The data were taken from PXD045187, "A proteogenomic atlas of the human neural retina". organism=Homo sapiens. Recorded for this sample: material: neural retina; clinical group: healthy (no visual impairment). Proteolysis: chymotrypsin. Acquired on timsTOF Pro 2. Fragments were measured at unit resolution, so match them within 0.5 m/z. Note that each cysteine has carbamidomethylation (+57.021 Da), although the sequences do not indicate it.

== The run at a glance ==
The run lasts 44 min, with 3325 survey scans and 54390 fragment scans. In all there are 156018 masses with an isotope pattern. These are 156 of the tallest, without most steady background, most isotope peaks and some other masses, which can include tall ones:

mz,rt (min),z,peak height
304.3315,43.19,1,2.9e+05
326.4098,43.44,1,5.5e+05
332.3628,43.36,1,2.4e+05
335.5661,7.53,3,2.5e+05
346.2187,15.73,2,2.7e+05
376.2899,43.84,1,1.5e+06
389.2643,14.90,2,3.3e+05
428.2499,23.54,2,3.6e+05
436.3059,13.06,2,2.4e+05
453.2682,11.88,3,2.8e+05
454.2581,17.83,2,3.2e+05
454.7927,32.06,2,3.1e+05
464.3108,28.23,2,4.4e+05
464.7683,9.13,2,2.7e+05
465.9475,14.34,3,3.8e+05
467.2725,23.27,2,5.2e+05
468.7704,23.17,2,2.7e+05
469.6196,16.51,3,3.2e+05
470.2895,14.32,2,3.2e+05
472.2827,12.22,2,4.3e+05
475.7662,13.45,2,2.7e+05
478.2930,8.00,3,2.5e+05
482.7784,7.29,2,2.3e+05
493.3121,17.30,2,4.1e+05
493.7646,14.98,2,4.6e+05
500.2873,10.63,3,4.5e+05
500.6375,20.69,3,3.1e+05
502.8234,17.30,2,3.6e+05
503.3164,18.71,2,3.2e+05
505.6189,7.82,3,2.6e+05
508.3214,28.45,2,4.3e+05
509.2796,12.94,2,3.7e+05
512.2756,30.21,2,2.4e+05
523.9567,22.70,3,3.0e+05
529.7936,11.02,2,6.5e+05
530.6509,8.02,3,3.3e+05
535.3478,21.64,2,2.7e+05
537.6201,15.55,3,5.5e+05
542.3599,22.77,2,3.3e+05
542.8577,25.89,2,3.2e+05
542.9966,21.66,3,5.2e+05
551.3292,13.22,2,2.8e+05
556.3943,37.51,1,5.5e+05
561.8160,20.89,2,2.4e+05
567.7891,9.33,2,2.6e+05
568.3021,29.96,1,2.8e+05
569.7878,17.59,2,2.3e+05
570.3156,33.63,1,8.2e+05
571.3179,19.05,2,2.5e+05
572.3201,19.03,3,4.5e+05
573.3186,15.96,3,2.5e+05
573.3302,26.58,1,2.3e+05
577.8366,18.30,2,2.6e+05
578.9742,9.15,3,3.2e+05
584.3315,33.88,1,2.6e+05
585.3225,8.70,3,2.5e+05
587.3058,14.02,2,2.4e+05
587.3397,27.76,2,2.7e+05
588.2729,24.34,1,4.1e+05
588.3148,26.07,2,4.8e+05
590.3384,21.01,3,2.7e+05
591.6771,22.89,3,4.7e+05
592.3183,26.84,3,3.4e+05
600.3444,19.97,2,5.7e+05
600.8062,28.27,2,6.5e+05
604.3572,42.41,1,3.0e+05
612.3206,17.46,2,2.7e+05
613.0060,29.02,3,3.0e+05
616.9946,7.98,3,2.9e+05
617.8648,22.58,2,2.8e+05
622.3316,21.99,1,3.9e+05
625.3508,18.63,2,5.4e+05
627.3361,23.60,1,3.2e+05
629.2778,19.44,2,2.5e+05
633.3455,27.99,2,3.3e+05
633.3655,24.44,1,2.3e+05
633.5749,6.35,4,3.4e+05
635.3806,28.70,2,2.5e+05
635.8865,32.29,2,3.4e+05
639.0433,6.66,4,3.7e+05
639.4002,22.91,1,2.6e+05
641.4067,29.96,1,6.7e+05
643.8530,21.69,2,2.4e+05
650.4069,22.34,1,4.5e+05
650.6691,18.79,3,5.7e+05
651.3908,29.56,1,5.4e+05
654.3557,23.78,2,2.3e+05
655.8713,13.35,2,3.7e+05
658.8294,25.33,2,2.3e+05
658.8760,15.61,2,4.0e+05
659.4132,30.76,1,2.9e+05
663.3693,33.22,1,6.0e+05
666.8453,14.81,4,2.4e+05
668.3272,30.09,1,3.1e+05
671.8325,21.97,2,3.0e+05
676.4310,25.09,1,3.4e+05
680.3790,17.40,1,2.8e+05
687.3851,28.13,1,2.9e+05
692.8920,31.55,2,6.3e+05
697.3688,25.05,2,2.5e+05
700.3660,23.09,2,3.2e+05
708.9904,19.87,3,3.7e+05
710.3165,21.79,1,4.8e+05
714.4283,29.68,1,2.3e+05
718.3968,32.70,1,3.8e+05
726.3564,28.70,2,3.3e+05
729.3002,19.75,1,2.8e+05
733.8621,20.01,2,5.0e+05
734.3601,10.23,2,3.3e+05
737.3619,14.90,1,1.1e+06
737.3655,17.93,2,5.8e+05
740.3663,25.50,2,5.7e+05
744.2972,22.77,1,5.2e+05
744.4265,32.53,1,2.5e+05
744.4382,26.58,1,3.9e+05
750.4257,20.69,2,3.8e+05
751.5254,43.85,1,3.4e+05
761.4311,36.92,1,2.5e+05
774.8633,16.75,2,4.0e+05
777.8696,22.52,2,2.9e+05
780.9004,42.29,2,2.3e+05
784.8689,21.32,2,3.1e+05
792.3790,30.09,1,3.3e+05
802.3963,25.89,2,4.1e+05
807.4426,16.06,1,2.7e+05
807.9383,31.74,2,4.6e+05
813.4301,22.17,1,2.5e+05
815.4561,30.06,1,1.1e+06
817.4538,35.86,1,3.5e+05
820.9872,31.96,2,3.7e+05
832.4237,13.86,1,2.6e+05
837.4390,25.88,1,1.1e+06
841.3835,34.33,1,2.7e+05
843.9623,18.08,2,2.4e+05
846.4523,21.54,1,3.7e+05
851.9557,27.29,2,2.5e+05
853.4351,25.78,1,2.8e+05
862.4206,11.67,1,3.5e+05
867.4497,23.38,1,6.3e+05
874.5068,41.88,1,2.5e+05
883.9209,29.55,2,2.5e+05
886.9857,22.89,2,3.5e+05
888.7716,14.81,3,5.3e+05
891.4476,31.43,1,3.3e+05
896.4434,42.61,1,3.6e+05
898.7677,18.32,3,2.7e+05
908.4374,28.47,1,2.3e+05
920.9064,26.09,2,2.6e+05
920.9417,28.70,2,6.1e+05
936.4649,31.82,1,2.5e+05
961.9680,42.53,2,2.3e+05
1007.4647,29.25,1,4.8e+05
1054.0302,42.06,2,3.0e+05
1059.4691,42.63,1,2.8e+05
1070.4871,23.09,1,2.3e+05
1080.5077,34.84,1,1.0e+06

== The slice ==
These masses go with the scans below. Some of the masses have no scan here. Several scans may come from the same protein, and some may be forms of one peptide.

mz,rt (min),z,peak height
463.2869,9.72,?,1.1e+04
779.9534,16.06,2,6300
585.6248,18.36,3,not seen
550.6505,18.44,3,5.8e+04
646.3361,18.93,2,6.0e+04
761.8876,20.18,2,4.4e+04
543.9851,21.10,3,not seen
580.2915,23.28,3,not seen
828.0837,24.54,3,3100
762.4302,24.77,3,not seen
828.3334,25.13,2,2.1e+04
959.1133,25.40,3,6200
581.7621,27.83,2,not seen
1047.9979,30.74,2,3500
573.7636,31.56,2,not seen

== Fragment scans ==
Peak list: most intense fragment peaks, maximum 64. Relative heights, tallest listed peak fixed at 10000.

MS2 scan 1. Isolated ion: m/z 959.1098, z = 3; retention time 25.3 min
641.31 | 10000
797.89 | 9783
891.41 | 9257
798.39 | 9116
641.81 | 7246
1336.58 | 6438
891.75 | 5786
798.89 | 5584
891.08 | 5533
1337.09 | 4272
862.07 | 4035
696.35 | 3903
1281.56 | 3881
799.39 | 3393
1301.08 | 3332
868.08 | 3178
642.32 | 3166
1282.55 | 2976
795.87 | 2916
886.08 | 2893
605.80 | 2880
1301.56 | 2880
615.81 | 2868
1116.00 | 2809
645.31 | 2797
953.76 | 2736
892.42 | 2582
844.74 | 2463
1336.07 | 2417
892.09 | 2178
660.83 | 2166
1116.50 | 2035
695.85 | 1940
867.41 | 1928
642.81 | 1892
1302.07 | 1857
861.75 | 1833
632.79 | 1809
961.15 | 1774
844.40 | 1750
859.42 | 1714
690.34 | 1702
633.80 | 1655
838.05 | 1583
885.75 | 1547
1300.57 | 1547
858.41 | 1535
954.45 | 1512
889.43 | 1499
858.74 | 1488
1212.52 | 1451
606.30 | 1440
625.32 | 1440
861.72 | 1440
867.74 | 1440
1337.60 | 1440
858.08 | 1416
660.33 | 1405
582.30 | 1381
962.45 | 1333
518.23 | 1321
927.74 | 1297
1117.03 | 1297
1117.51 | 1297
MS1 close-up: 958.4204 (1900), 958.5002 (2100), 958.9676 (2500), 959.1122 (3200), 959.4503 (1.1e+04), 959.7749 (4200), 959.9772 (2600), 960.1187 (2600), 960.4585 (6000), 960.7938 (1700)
Explained peaks: {"y6": 645.31, "y16^2+": 797.89, "b8": 954.45, "b10^2+ +QQ": 605.80, "b11 +A": 1281.56, "b11^2+": 641.31, "b14^2+ +PPD": 795.87, "b15^2+ +P": 844.74, "b21^2+": 1116.00, "b25^2+": 1301.08, "b26^2+ +A": 1336.58, "b26^3+": 891.41, "b11 M+1": 1282.55}
Best hit: GNAYPHWQQQAPPDPAKAGTDPNSAAW
ID confidence: 90%
Competing matches: none close

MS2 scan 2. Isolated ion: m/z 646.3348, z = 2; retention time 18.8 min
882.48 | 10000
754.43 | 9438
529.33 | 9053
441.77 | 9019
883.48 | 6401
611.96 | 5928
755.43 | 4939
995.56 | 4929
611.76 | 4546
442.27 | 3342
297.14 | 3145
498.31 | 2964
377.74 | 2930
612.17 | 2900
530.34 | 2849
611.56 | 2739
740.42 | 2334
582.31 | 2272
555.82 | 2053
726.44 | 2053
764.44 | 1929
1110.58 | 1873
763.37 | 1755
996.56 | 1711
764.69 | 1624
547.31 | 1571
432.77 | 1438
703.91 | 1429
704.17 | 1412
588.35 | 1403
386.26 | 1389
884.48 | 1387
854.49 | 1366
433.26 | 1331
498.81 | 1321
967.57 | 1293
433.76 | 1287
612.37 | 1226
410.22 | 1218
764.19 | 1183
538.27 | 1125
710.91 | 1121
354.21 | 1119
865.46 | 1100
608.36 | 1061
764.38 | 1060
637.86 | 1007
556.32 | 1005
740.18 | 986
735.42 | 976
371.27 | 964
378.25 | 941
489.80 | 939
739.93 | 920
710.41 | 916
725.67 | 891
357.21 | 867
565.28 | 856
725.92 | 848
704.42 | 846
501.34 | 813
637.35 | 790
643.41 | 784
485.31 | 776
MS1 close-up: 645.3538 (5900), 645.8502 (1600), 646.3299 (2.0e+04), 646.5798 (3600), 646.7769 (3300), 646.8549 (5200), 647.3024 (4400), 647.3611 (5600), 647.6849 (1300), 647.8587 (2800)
Explained peaks: {"y2 +DY": 297.14, "y4 +QI": 538.27, "y6 +PQ": 763.37, "b3 +TIR": 371.27, "b5 +GT": 529.33, "b7 +PQ": 754.43, "b8 +Q": 882.48, "b8^2+": 441.77, "b9 +I": 995.56, "b10 +D": 1110.58, "b3-NH3": 354.21, "b6-H2O": 608.36, "b8-NH3": 865.46, "a5": 501.34, "a7": 726.44, "y3 or b4-H2O": 410.22, "precursor-H2O^2+": 637.35, "b5 M+1": 530.34, "b7 M+1": 755.43, "b8 M+1": 883.48, "b9 M+1": 996.56}
Best hit: TIRGTPQQIDY
ID confidence: 99%
Competing matches: none close

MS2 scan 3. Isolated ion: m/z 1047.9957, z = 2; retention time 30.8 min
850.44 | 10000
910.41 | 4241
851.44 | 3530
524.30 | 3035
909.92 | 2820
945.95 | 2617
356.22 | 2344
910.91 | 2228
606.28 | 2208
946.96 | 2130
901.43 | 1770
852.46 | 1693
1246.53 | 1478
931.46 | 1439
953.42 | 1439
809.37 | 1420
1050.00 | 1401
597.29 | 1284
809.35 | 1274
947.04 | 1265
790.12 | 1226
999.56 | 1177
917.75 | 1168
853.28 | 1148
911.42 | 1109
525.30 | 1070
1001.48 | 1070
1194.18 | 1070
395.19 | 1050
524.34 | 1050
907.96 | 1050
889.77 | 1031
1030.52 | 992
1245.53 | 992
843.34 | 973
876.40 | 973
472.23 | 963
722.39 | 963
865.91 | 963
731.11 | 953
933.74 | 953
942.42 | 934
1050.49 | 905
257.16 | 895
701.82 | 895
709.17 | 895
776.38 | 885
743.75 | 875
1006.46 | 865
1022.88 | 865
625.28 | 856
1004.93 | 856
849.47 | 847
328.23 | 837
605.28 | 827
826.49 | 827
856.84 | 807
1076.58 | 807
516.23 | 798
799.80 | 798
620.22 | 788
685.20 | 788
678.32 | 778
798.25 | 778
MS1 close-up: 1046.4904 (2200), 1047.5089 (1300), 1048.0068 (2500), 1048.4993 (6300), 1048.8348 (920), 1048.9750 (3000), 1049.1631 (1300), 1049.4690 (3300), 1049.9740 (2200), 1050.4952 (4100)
Explained peaks: {"y5": 597.29, "y7 +PD": 809.37, "y12": 1245.53, "b3 +GQA": 257.16, "b4 +V": 356.22, "b6 +PA": 524.30, "b8 +PT": 722.39, "b10 +GA": 850.44, "y14-H2O^2+": 678.32, "a4": 328.23, "b10 M+1": 851.44}
Best hit: GQAVPAPTGAPPGGQPDYSAAW
ID confidence: 90%
Competing matches: none close

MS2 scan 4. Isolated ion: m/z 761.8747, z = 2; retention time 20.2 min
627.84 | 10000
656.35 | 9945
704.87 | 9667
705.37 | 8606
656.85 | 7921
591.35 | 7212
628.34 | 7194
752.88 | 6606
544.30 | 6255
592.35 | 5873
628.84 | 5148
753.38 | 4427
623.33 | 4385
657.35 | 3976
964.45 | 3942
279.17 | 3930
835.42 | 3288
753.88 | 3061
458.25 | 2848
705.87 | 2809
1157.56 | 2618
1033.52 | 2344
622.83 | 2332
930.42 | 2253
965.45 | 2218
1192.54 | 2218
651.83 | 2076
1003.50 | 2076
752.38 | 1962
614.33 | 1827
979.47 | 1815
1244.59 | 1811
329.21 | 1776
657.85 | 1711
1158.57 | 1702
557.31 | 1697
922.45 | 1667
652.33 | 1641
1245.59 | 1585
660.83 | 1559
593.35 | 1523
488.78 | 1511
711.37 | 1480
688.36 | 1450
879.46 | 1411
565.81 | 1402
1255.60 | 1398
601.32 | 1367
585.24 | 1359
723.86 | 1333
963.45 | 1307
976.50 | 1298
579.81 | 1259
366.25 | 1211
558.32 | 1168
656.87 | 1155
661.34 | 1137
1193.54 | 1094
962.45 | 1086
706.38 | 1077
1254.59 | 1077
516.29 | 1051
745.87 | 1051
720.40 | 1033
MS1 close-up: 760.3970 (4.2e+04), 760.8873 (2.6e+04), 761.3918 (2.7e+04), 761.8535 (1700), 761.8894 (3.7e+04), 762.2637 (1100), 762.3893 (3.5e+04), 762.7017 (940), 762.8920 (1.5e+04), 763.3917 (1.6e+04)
Explained peaks: {"y2 +PY": 279.17, "y5 +PPA": 544.30, "y6 +G": 601.32, "y8 +PH": 835.42, "y10 +PA": 1003.50, "y12 +PG": 1157.56, "y13 +P": 1254.59, "y13^2+": 627.84, "y14^2+ +G": 656.35, "y15^2+ +P": 704.87, "b4": 366.25, "b8": 688.36, "b10 +PH": 922.45, "b11 +G": 979.47, "b14 +PPA": 1244.59, "y7-H2O": 720.40, "b11-NH3": 962.45, "precursor-H2O^2+": 752.88, "y12 M+1": 1158.57, "b14 M+1": 1245.59}
Best hit: NPGPPGPAPHGPPAPY
ID confidence: 99%
Competing matches: none close

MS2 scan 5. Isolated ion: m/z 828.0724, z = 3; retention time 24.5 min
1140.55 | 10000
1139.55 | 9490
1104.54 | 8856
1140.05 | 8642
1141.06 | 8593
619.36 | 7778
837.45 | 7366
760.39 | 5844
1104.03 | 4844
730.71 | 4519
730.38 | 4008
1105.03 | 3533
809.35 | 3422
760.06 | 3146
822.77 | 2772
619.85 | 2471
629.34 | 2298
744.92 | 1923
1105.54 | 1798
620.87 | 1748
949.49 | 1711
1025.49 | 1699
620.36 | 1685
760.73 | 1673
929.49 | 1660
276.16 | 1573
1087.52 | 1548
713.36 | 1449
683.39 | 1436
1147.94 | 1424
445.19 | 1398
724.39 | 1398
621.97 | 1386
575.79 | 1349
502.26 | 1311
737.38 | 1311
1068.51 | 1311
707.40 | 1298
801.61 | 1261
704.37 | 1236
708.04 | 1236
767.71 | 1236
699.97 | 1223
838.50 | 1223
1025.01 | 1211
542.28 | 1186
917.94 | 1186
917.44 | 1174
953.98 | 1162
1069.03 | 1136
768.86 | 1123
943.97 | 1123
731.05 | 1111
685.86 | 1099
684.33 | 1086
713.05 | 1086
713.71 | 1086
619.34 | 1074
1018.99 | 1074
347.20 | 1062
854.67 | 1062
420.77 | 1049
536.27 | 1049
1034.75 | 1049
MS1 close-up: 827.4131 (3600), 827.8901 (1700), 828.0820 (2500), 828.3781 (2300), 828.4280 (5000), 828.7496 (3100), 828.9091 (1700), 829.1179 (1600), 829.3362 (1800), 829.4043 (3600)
Explained peaks: {"y2 +AW": 276.16, "y3 +A": 347.20, "y7": 809.35, "b4": 445.19, "b8^2+": 420.77, "b13^2+": 619.36, "b16^2+ +PPG": 744.92, "b18^2+ +GQ": 837.45, "b20^2+ +PD": 943.97, "b21^2+ +Y": 1025.49, "b22^2+ +S": 1068.51, "b23^2+ +A": 1104.54, "b24^2+ +A": 1139.55, "b24^3+": 760.39}
Best hit: KKMGQAVPAPTGAPPGGQPDYSAAW
ID confidence: 90%
Competing matches: none close

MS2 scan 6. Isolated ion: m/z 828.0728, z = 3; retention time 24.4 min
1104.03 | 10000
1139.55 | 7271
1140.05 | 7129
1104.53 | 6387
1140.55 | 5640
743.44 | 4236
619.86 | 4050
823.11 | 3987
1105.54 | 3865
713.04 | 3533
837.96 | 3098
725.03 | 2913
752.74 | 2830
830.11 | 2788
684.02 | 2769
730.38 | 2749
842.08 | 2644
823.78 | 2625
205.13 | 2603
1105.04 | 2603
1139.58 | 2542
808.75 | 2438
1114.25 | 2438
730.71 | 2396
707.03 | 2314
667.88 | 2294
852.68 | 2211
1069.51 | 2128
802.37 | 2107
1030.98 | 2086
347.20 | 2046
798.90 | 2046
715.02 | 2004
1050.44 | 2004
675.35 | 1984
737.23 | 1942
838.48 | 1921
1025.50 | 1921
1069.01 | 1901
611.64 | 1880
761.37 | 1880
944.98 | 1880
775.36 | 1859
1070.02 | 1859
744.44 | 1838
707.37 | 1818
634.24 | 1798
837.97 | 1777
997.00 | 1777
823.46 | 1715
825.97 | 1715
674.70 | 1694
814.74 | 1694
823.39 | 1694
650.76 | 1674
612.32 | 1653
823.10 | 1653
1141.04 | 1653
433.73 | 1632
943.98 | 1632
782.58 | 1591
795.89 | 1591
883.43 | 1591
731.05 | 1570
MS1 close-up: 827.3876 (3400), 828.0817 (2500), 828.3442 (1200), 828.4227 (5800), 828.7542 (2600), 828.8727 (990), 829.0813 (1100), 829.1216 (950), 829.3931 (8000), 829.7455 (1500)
Same precursor as scan 5 and at about the same time. Recurring here: that scan's b20^2+, b21^2+, b24^2+ and y3.
Explained peaks: {"y1 +W": 205.13, "y3 +AA": 347.20, "b7": 743.44, "b14^2+": 667.88, "b20^2+": 943.98, "b21^2+ +Y": 1025.50, "b22^2+ +S": 1069.01, "b22^3+": 713.04, "b23^2+ +A": 1104.03, "b24^2+ +A": 1139.55, "b8-NH3": 823.46, "b7 M+1": 744.44}
Best hit: KKMGQAVPAPTGAPPGGQPDYSAAW
ID confidence: 90%
Competing matches: none close

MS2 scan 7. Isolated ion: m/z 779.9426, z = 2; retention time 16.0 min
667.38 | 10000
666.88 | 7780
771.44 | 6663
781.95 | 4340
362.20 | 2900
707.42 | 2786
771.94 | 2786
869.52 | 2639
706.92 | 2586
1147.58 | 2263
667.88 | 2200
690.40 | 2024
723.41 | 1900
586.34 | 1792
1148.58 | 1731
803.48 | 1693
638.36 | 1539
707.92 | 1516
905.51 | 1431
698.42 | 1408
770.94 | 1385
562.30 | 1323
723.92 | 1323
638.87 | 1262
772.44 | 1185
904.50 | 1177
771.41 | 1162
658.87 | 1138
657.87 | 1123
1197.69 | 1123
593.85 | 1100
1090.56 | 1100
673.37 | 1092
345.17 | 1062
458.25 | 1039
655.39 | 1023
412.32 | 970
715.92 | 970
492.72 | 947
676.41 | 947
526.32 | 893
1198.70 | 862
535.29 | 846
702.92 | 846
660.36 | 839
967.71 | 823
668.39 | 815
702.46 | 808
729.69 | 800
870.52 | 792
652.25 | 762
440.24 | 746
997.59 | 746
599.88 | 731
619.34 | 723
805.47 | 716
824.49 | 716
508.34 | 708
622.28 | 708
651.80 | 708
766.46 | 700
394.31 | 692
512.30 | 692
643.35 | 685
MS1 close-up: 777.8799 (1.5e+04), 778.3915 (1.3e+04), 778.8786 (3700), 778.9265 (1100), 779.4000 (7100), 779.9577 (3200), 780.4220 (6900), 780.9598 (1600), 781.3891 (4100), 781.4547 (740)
Explained peaks: {"y3 +SQQ": 362.20, "y5 +SI": 562.30, "y6 +K": 690.40, "y7 +I": 803.48, "y8 +T": 904.50, "y10 +GE": 1090.56, "y11 +G": 1147.58, "y13^2+ +GK": 666.88, "y14^2+ +I": 723.41, "b4": 412.32, "b6 +GG": 526.32, "b7 +E": 655.39, "b9 +TI": 869.52, "b10 +K": 997.59, "b12 +SI": 1197.69, "y3-NH3": 345.17, "y4-NH3": 458.25, "y6-NH3": 673.37, "b4-H2O": 394.31, "b6-H2O": 508.34, "b7-NH3 or y12^2+": 638.36, "precursor-H2O^2+": 770.94, "b9 M+1": 870.52, "y11 M+1": 1148.58, "b12 M+1": 1198.70}
Best hit: IIGKGGETIKSISQQ
ID confidence: 99%
Competing matches: none close

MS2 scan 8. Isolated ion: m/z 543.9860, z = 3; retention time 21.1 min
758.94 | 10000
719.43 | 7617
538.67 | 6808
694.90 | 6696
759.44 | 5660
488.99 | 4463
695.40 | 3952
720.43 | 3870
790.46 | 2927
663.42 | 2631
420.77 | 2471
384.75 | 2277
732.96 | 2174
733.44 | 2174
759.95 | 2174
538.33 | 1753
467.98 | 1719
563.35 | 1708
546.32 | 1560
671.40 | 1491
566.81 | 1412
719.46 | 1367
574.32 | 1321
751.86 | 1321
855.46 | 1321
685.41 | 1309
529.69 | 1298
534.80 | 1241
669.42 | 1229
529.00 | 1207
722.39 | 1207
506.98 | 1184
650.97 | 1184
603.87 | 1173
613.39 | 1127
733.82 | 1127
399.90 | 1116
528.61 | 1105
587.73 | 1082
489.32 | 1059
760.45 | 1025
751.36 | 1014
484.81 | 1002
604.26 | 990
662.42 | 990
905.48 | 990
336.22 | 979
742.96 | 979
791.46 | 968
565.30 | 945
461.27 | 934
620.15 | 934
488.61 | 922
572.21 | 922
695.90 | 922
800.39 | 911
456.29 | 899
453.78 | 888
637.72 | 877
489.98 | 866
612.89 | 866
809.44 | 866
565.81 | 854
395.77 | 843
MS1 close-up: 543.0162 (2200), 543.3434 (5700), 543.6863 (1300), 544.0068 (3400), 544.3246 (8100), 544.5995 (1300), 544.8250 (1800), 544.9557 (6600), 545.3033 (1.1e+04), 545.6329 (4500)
Explained peaks: {"y4": 563.35, "y5 +V": 662.42, "y6 +G": 719.43, "y7 +A": 790.46, "y7^2+": 395.77, "y8 +D": 905.48, "y10^2+ +QN": 574.32, "y12^2+ +KI": 694.90, "y13^2+ +K": 758.94, "b7^2+": 420.77, "b8^2+ +A": 456.29, "b9^2+ +G": 484.81, "b13^2+": 732.96, "b13^3+": 488.99, "y7 M+1": 791.46}
Best hit: IKKIQNDAGVRIQF
ID confidence: 99%
Competing matches: none close

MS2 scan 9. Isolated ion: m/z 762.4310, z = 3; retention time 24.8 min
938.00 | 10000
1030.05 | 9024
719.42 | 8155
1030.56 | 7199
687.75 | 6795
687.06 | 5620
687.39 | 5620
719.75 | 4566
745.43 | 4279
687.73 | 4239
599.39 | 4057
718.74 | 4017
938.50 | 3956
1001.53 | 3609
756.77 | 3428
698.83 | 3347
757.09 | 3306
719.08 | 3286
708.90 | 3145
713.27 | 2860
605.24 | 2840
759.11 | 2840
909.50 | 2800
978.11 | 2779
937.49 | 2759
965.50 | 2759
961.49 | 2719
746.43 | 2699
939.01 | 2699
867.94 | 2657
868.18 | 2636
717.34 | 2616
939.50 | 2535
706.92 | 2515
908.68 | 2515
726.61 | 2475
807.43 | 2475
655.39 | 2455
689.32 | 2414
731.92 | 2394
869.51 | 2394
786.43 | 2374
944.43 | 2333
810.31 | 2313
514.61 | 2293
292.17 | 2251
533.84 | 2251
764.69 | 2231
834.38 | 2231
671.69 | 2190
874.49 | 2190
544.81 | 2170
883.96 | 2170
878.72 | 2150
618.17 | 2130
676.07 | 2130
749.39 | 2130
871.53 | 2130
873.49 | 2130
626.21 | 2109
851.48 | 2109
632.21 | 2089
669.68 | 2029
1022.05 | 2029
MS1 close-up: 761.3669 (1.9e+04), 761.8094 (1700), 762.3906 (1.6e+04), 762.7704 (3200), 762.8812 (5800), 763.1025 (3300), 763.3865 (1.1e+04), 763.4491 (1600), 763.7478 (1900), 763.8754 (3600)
Against scan 7, the neutral mass is about 726.40 Da heavier. Shared peaks include that scan's b7 and b9. Moved by the same mass, divided by the ion's charge: scan 7's y13^2+ to 1030.05 (y20^2+ here).
Explained peaks: {"y7": 745.43, "y8 +Q": 873.49, "y9 +Q": 1001.53, "y13^2+": 708.90, "y18^2+": 938.00, "y20^2+ +GK": 1030.05, "y20^3+": 687.06, "b7": 655.39, "b9 +TI": 869.51, "b12^2+ +KSI": 599.39, "b14^2+ +SQ": 706.92, "b18^2+": 878.72, "b9-H2O": 851.48, "precursor-H2O^3+": 756.77, "y7 M+1": 746.43}
Best hit: IIGKGGETIKSISQQSGARIEL
ID confidence: 99%
Competing matches: none close

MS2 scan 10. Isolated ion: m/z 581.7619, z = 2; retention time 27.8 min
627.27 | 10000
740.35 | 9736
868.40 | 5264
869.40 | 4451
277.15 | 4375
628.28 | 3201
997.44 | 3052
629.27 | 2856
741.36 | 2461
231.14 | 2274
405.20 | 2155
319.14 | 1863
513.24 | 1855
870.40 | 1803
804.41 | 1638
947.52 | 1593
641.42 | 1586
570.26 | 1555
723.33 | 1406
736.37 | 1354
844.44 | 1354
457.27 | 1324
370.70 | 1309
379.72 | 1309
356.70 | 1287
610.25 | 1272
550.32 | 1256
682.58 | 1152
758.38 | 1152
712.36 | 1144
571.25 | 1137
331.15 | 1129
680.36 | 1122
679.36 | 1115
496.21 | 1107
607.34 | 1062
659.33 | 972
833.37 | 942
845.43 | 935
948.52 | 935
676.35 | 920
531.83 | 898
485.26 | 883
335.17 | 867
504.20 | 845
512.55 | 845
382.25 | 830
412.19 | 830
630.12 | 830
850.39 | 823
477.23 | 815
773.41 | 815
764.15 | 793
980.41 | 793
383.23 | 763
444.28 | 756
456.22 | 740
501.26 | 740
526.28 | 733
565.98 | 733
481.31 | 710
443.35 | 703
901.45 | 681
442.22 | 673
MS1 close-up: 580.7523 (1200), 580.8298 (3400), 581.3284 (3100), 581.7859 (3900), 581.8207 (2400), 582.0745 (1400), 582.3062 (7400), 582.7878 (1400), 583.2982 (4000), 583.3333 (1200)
Explained peaks: {"y8": 844.44, "y9 +G": 901.45, "b3 +NM[Oxidation]G": 319.14, "b5 +PP": 513.24, "b6 +G": 570.26, "b7 +G": 627.27, "b8 +L": 740.35, "b9 +Q": 868.40, "b10 +E": 997.44, "y2-H2O": 277.15, "y3-H2O": 405.20, "b5-NH3": 496.21, "b7-NH3": 610.25, "b8-NH3": 723.33, "b9-H2O": 850.39, "b10-NH3": 980.41, "a5": 485.26, "a8": 712.36, "b7 M+1": 628.28, "b8 M+1": 741.36, "y8 M+1": 845.43}
Best hit: NM[Oxidation]GPPGGLQEF
ID confidence: 99%
Competing matches: none close

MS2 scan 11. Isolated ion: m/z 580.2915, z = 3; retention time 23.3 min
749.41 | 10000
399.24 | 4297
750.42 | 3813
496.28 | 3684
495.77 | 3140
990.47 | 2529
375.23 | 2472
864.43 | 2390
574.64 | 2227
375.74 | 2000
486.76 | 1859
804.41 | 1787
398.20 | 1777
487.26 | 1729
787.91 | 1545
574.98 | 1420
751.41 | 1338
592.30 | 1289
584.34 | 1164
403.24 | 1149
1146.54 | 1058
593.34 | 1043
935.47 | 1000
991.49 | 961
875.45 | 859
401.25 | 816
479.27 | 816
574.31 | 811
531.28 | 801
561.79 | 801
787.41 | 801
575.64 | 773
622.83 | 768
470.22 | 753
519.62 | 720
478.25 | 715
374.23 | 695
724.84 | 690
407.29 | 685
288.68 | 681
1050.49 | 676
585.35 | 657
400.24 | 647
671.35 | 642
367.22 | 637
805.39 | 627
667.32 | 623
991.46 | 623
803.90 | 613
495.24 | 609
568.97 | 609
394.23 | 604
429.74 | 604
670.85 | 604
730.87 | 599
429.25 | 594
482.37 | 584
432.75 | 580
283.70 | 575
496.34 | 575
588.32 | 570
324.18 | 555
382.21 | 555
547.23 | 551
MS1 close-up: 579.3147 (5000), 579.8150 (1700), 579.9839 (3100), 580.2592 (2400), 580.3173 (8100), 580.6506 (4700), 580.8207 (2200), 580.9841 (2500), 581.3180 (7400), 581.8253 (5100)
Explained peaks: {"y3 +KLF": 407.29, "y6 +PNM": 749.41, "y6^2+": 375.23, "y7 +D": 864.43, "y7^2+": 432.75, "y8 +A": 935.47, "y10 +PN": 1146.54, "y12^2+ +PP": 670.85, "b3 +QRN": 399.24, "b4 +P": 496.28, "b7 +PPN": 804.41, "b8 +A": 875.45, "b9 +D": 990.47, "b9^2+": 495.77, "b13^2+": 730.87, "b3-NH3": 382.21, "b4-H2O": 478.25, "b4-NH3": 479.27, "b8-H2O^2+": 429.25, "b9-H2O^2+": 486.76, "b11-H2O^2+": 592.30, "b14^2+ or b7-NH3": 787.41, "precursor-H2O^3+": 574.64, "b3 M+1": 400.24, "y6 M+1": 750.42, "b7 M+1": 805.39, "b9 M+1": 991.46}
Best hit: QRNPPPNADPNMKLF
ID confidence: 99%
Competing matches: none close

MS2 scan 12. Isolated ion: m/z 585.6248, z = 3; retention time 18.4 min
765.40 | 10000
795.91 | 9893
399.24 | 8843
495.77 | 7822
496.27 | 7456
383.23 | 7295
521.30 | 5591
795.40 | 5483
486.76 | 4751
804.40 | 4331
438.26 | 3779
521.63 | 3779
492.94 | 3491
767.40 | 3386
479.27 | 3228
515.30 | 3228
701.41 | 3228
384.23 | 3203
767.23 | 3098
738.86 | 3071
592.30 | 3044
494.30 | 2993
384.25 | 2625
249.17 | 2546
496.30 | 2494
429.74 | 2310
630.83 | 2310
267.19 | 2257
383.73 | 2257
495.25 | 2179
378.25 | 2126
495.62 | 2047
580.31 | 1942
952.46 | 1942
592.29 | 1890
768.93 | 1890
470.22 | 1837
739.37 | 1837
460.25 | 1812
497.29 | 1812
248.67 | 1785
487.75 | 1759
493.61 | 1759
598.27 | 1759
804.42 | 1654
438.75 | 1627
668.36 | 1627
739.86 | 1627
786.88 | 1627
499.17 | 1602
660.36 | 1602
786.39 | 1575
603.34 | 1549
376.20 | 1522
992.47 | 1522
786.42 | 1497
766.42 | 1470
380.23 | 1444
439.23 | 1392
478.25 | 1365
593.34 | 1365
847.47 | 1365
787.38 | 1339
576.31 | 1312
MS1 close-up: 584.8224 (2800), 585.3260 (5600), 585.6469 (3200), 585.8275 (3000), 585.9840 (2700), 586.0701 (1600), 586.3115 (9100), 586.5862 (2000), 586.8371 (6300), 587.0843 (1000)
Relative to scan 11, the neutral mass is about 16.00 Da heavier. Recurring here: scan 11's b3, b4, b7 and b9^2+. Moved by the same mass, divided by the ion's charge: scan 11's b13^2+ to 738.86, y6 to 765.40, y6^2+ to 383.23.
Explained peaks: {"y5": 668.36, "y6 +P": 765.40, "y6^2+": 383.23, "b3 +QRN": 399.24, "b4 +P": 496.27, "b4^2+": 248.67, "b7 +PPN": 804.40, "b8^2+ +A": 438.26, "b9^2+ +D": 495.77, "b13^2+": 738.86, "b13^3+": 492.94, "b14^2+ +L": 795.40, "b2-H2O": 267.19, "b4-H2O": 478.25, "b4-NH3": 479.27, "b5-NH3": 576.31, "b11-H2O^2+": 592.29, "b7-H2O or b14-H2O^2+": 786.39, "y6 M+1": 766.42}
Best hit: QRNPPPNADPNM[Oxidation]KLF
ID confidence: 99%
Competing matches: none close

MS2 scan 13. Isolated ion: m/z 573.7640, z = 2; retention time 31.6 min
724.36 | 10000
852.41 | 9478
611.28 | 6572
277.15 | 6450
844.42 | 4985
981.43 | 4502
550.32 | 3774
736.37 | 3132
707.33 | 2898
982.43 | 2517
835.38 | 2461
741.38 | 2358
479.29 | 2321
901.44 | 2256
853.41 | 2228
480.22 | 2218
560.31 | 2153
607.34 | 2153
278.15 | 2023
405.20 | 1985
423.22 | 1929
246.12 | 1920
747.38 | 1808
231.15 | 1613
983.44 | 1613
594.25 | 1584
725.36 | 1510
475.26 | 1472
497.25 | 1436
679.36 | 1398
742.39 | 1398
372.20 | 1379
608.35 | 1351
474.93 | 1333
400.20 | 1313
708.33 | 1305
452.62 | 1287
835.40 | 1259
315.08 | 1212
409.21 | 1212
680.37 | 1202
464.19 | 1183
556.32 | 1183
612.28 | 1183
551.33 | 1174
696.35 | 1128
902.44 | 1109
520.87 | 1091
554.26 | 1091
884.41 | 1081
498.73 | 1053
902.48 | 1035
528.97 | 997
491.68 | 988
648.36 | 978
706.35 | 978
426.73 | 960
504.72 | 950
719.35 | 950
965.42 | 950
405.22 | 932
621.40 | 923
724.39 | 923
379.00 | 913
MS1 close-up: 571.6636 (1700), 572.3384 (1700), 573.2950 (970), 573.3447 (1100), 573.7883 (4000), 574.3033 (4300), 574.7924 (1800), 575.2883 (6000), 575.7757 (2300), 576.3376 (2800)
Compared with scan 10, this peptide measures about 16.00 Da lighter. Shared peaks include scan 10's y8 and y9. Moved by the same mass: scan 10's b5 to 497.25, b6 to 554.26, b7 to 611.28, b8 to 724.36, b9 to 852.41.
Explained peaks: {"y3 +QEF": 423.22, "y7": 747.38, "y8 +P": 844.42, "y9 +G": 901.44, "b2 +NM": 246.12, "b4 +GP": 400.20, "b5 +P": 497.25, "b6 +G": 554.26, "b7 +G": 611.28, "b8 +L": 724.36, "b9 +Q": 852.41, "b10 +E": 981.43, "y2-H2O": 277.15, "y3-H2O": 405.20, "y9-NH3": 884.41, "b5-H2O": 479.29, "b7-NH3": 594.25, "b8-H2O": 706.35, "b8-NH3": 707.33, "b9-NH3": 835.38, "a4": 372.20, "b7 M+1": 612.28, "b8-NH3 M+1": 708.33, "b9 M+1": 853.41, "y9 M+1": 902.44, "b10 M+1": 982.43}
Best hit: NMGPPGGLQEF
ID confidence: 99%
Competing matches: none close

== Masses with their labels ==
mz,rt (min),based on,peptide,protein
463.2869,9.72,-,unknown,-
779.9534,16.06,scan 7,IIGKGGETIKSISQQ,FUBP1
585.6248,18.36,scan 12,QRNPPPNADPNM[Oxidation]KLF,FUBP1
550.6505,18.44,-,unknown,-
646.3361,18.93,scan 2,TIRGTPQQIDY,FUBP1
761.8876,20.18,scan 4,NPGPPGPAPHGPPAPY,FUBP1
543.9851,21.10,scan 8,IKKIQNDAGVRIQF,FUBP1 (or a close relative)
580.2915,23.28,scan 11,QRNPPPNADPNMKLF,FUBP1
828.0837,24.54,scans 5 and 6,KKMGQAVPAPTGAPPGGQPDYSAAW,FUBP1
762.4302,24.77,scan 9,IIGKGGETIKSISQQSGARIEL,FUBP1
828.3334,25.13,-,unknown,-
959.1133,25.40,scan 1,GNAYPHWQQQAPPDPAKAGTDPNSAAW,FUBP1
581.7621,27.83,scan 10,NM[Oxidation]GPPGGLQEF,FUBP1
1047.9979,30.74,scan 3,GQAVPAPTGAPPGGQPDYSAAW,FUBP1
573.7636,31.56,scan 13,NMGPPGGLQEF,FUBP1

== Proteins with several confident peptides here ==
- Scans 1, 2, 3, 4, 5, 6, 7, 8, 9, 10, 11, 12 and 13: 10 peptides of Far upstream element-binding protein 1 (FUBP1, Q96AE4). These scans cover residues 298-311, 369-379, 391-438, 490-505, 511-537 and 591-615 of its 644 residues. 1 of the peptides could also come from a close relative.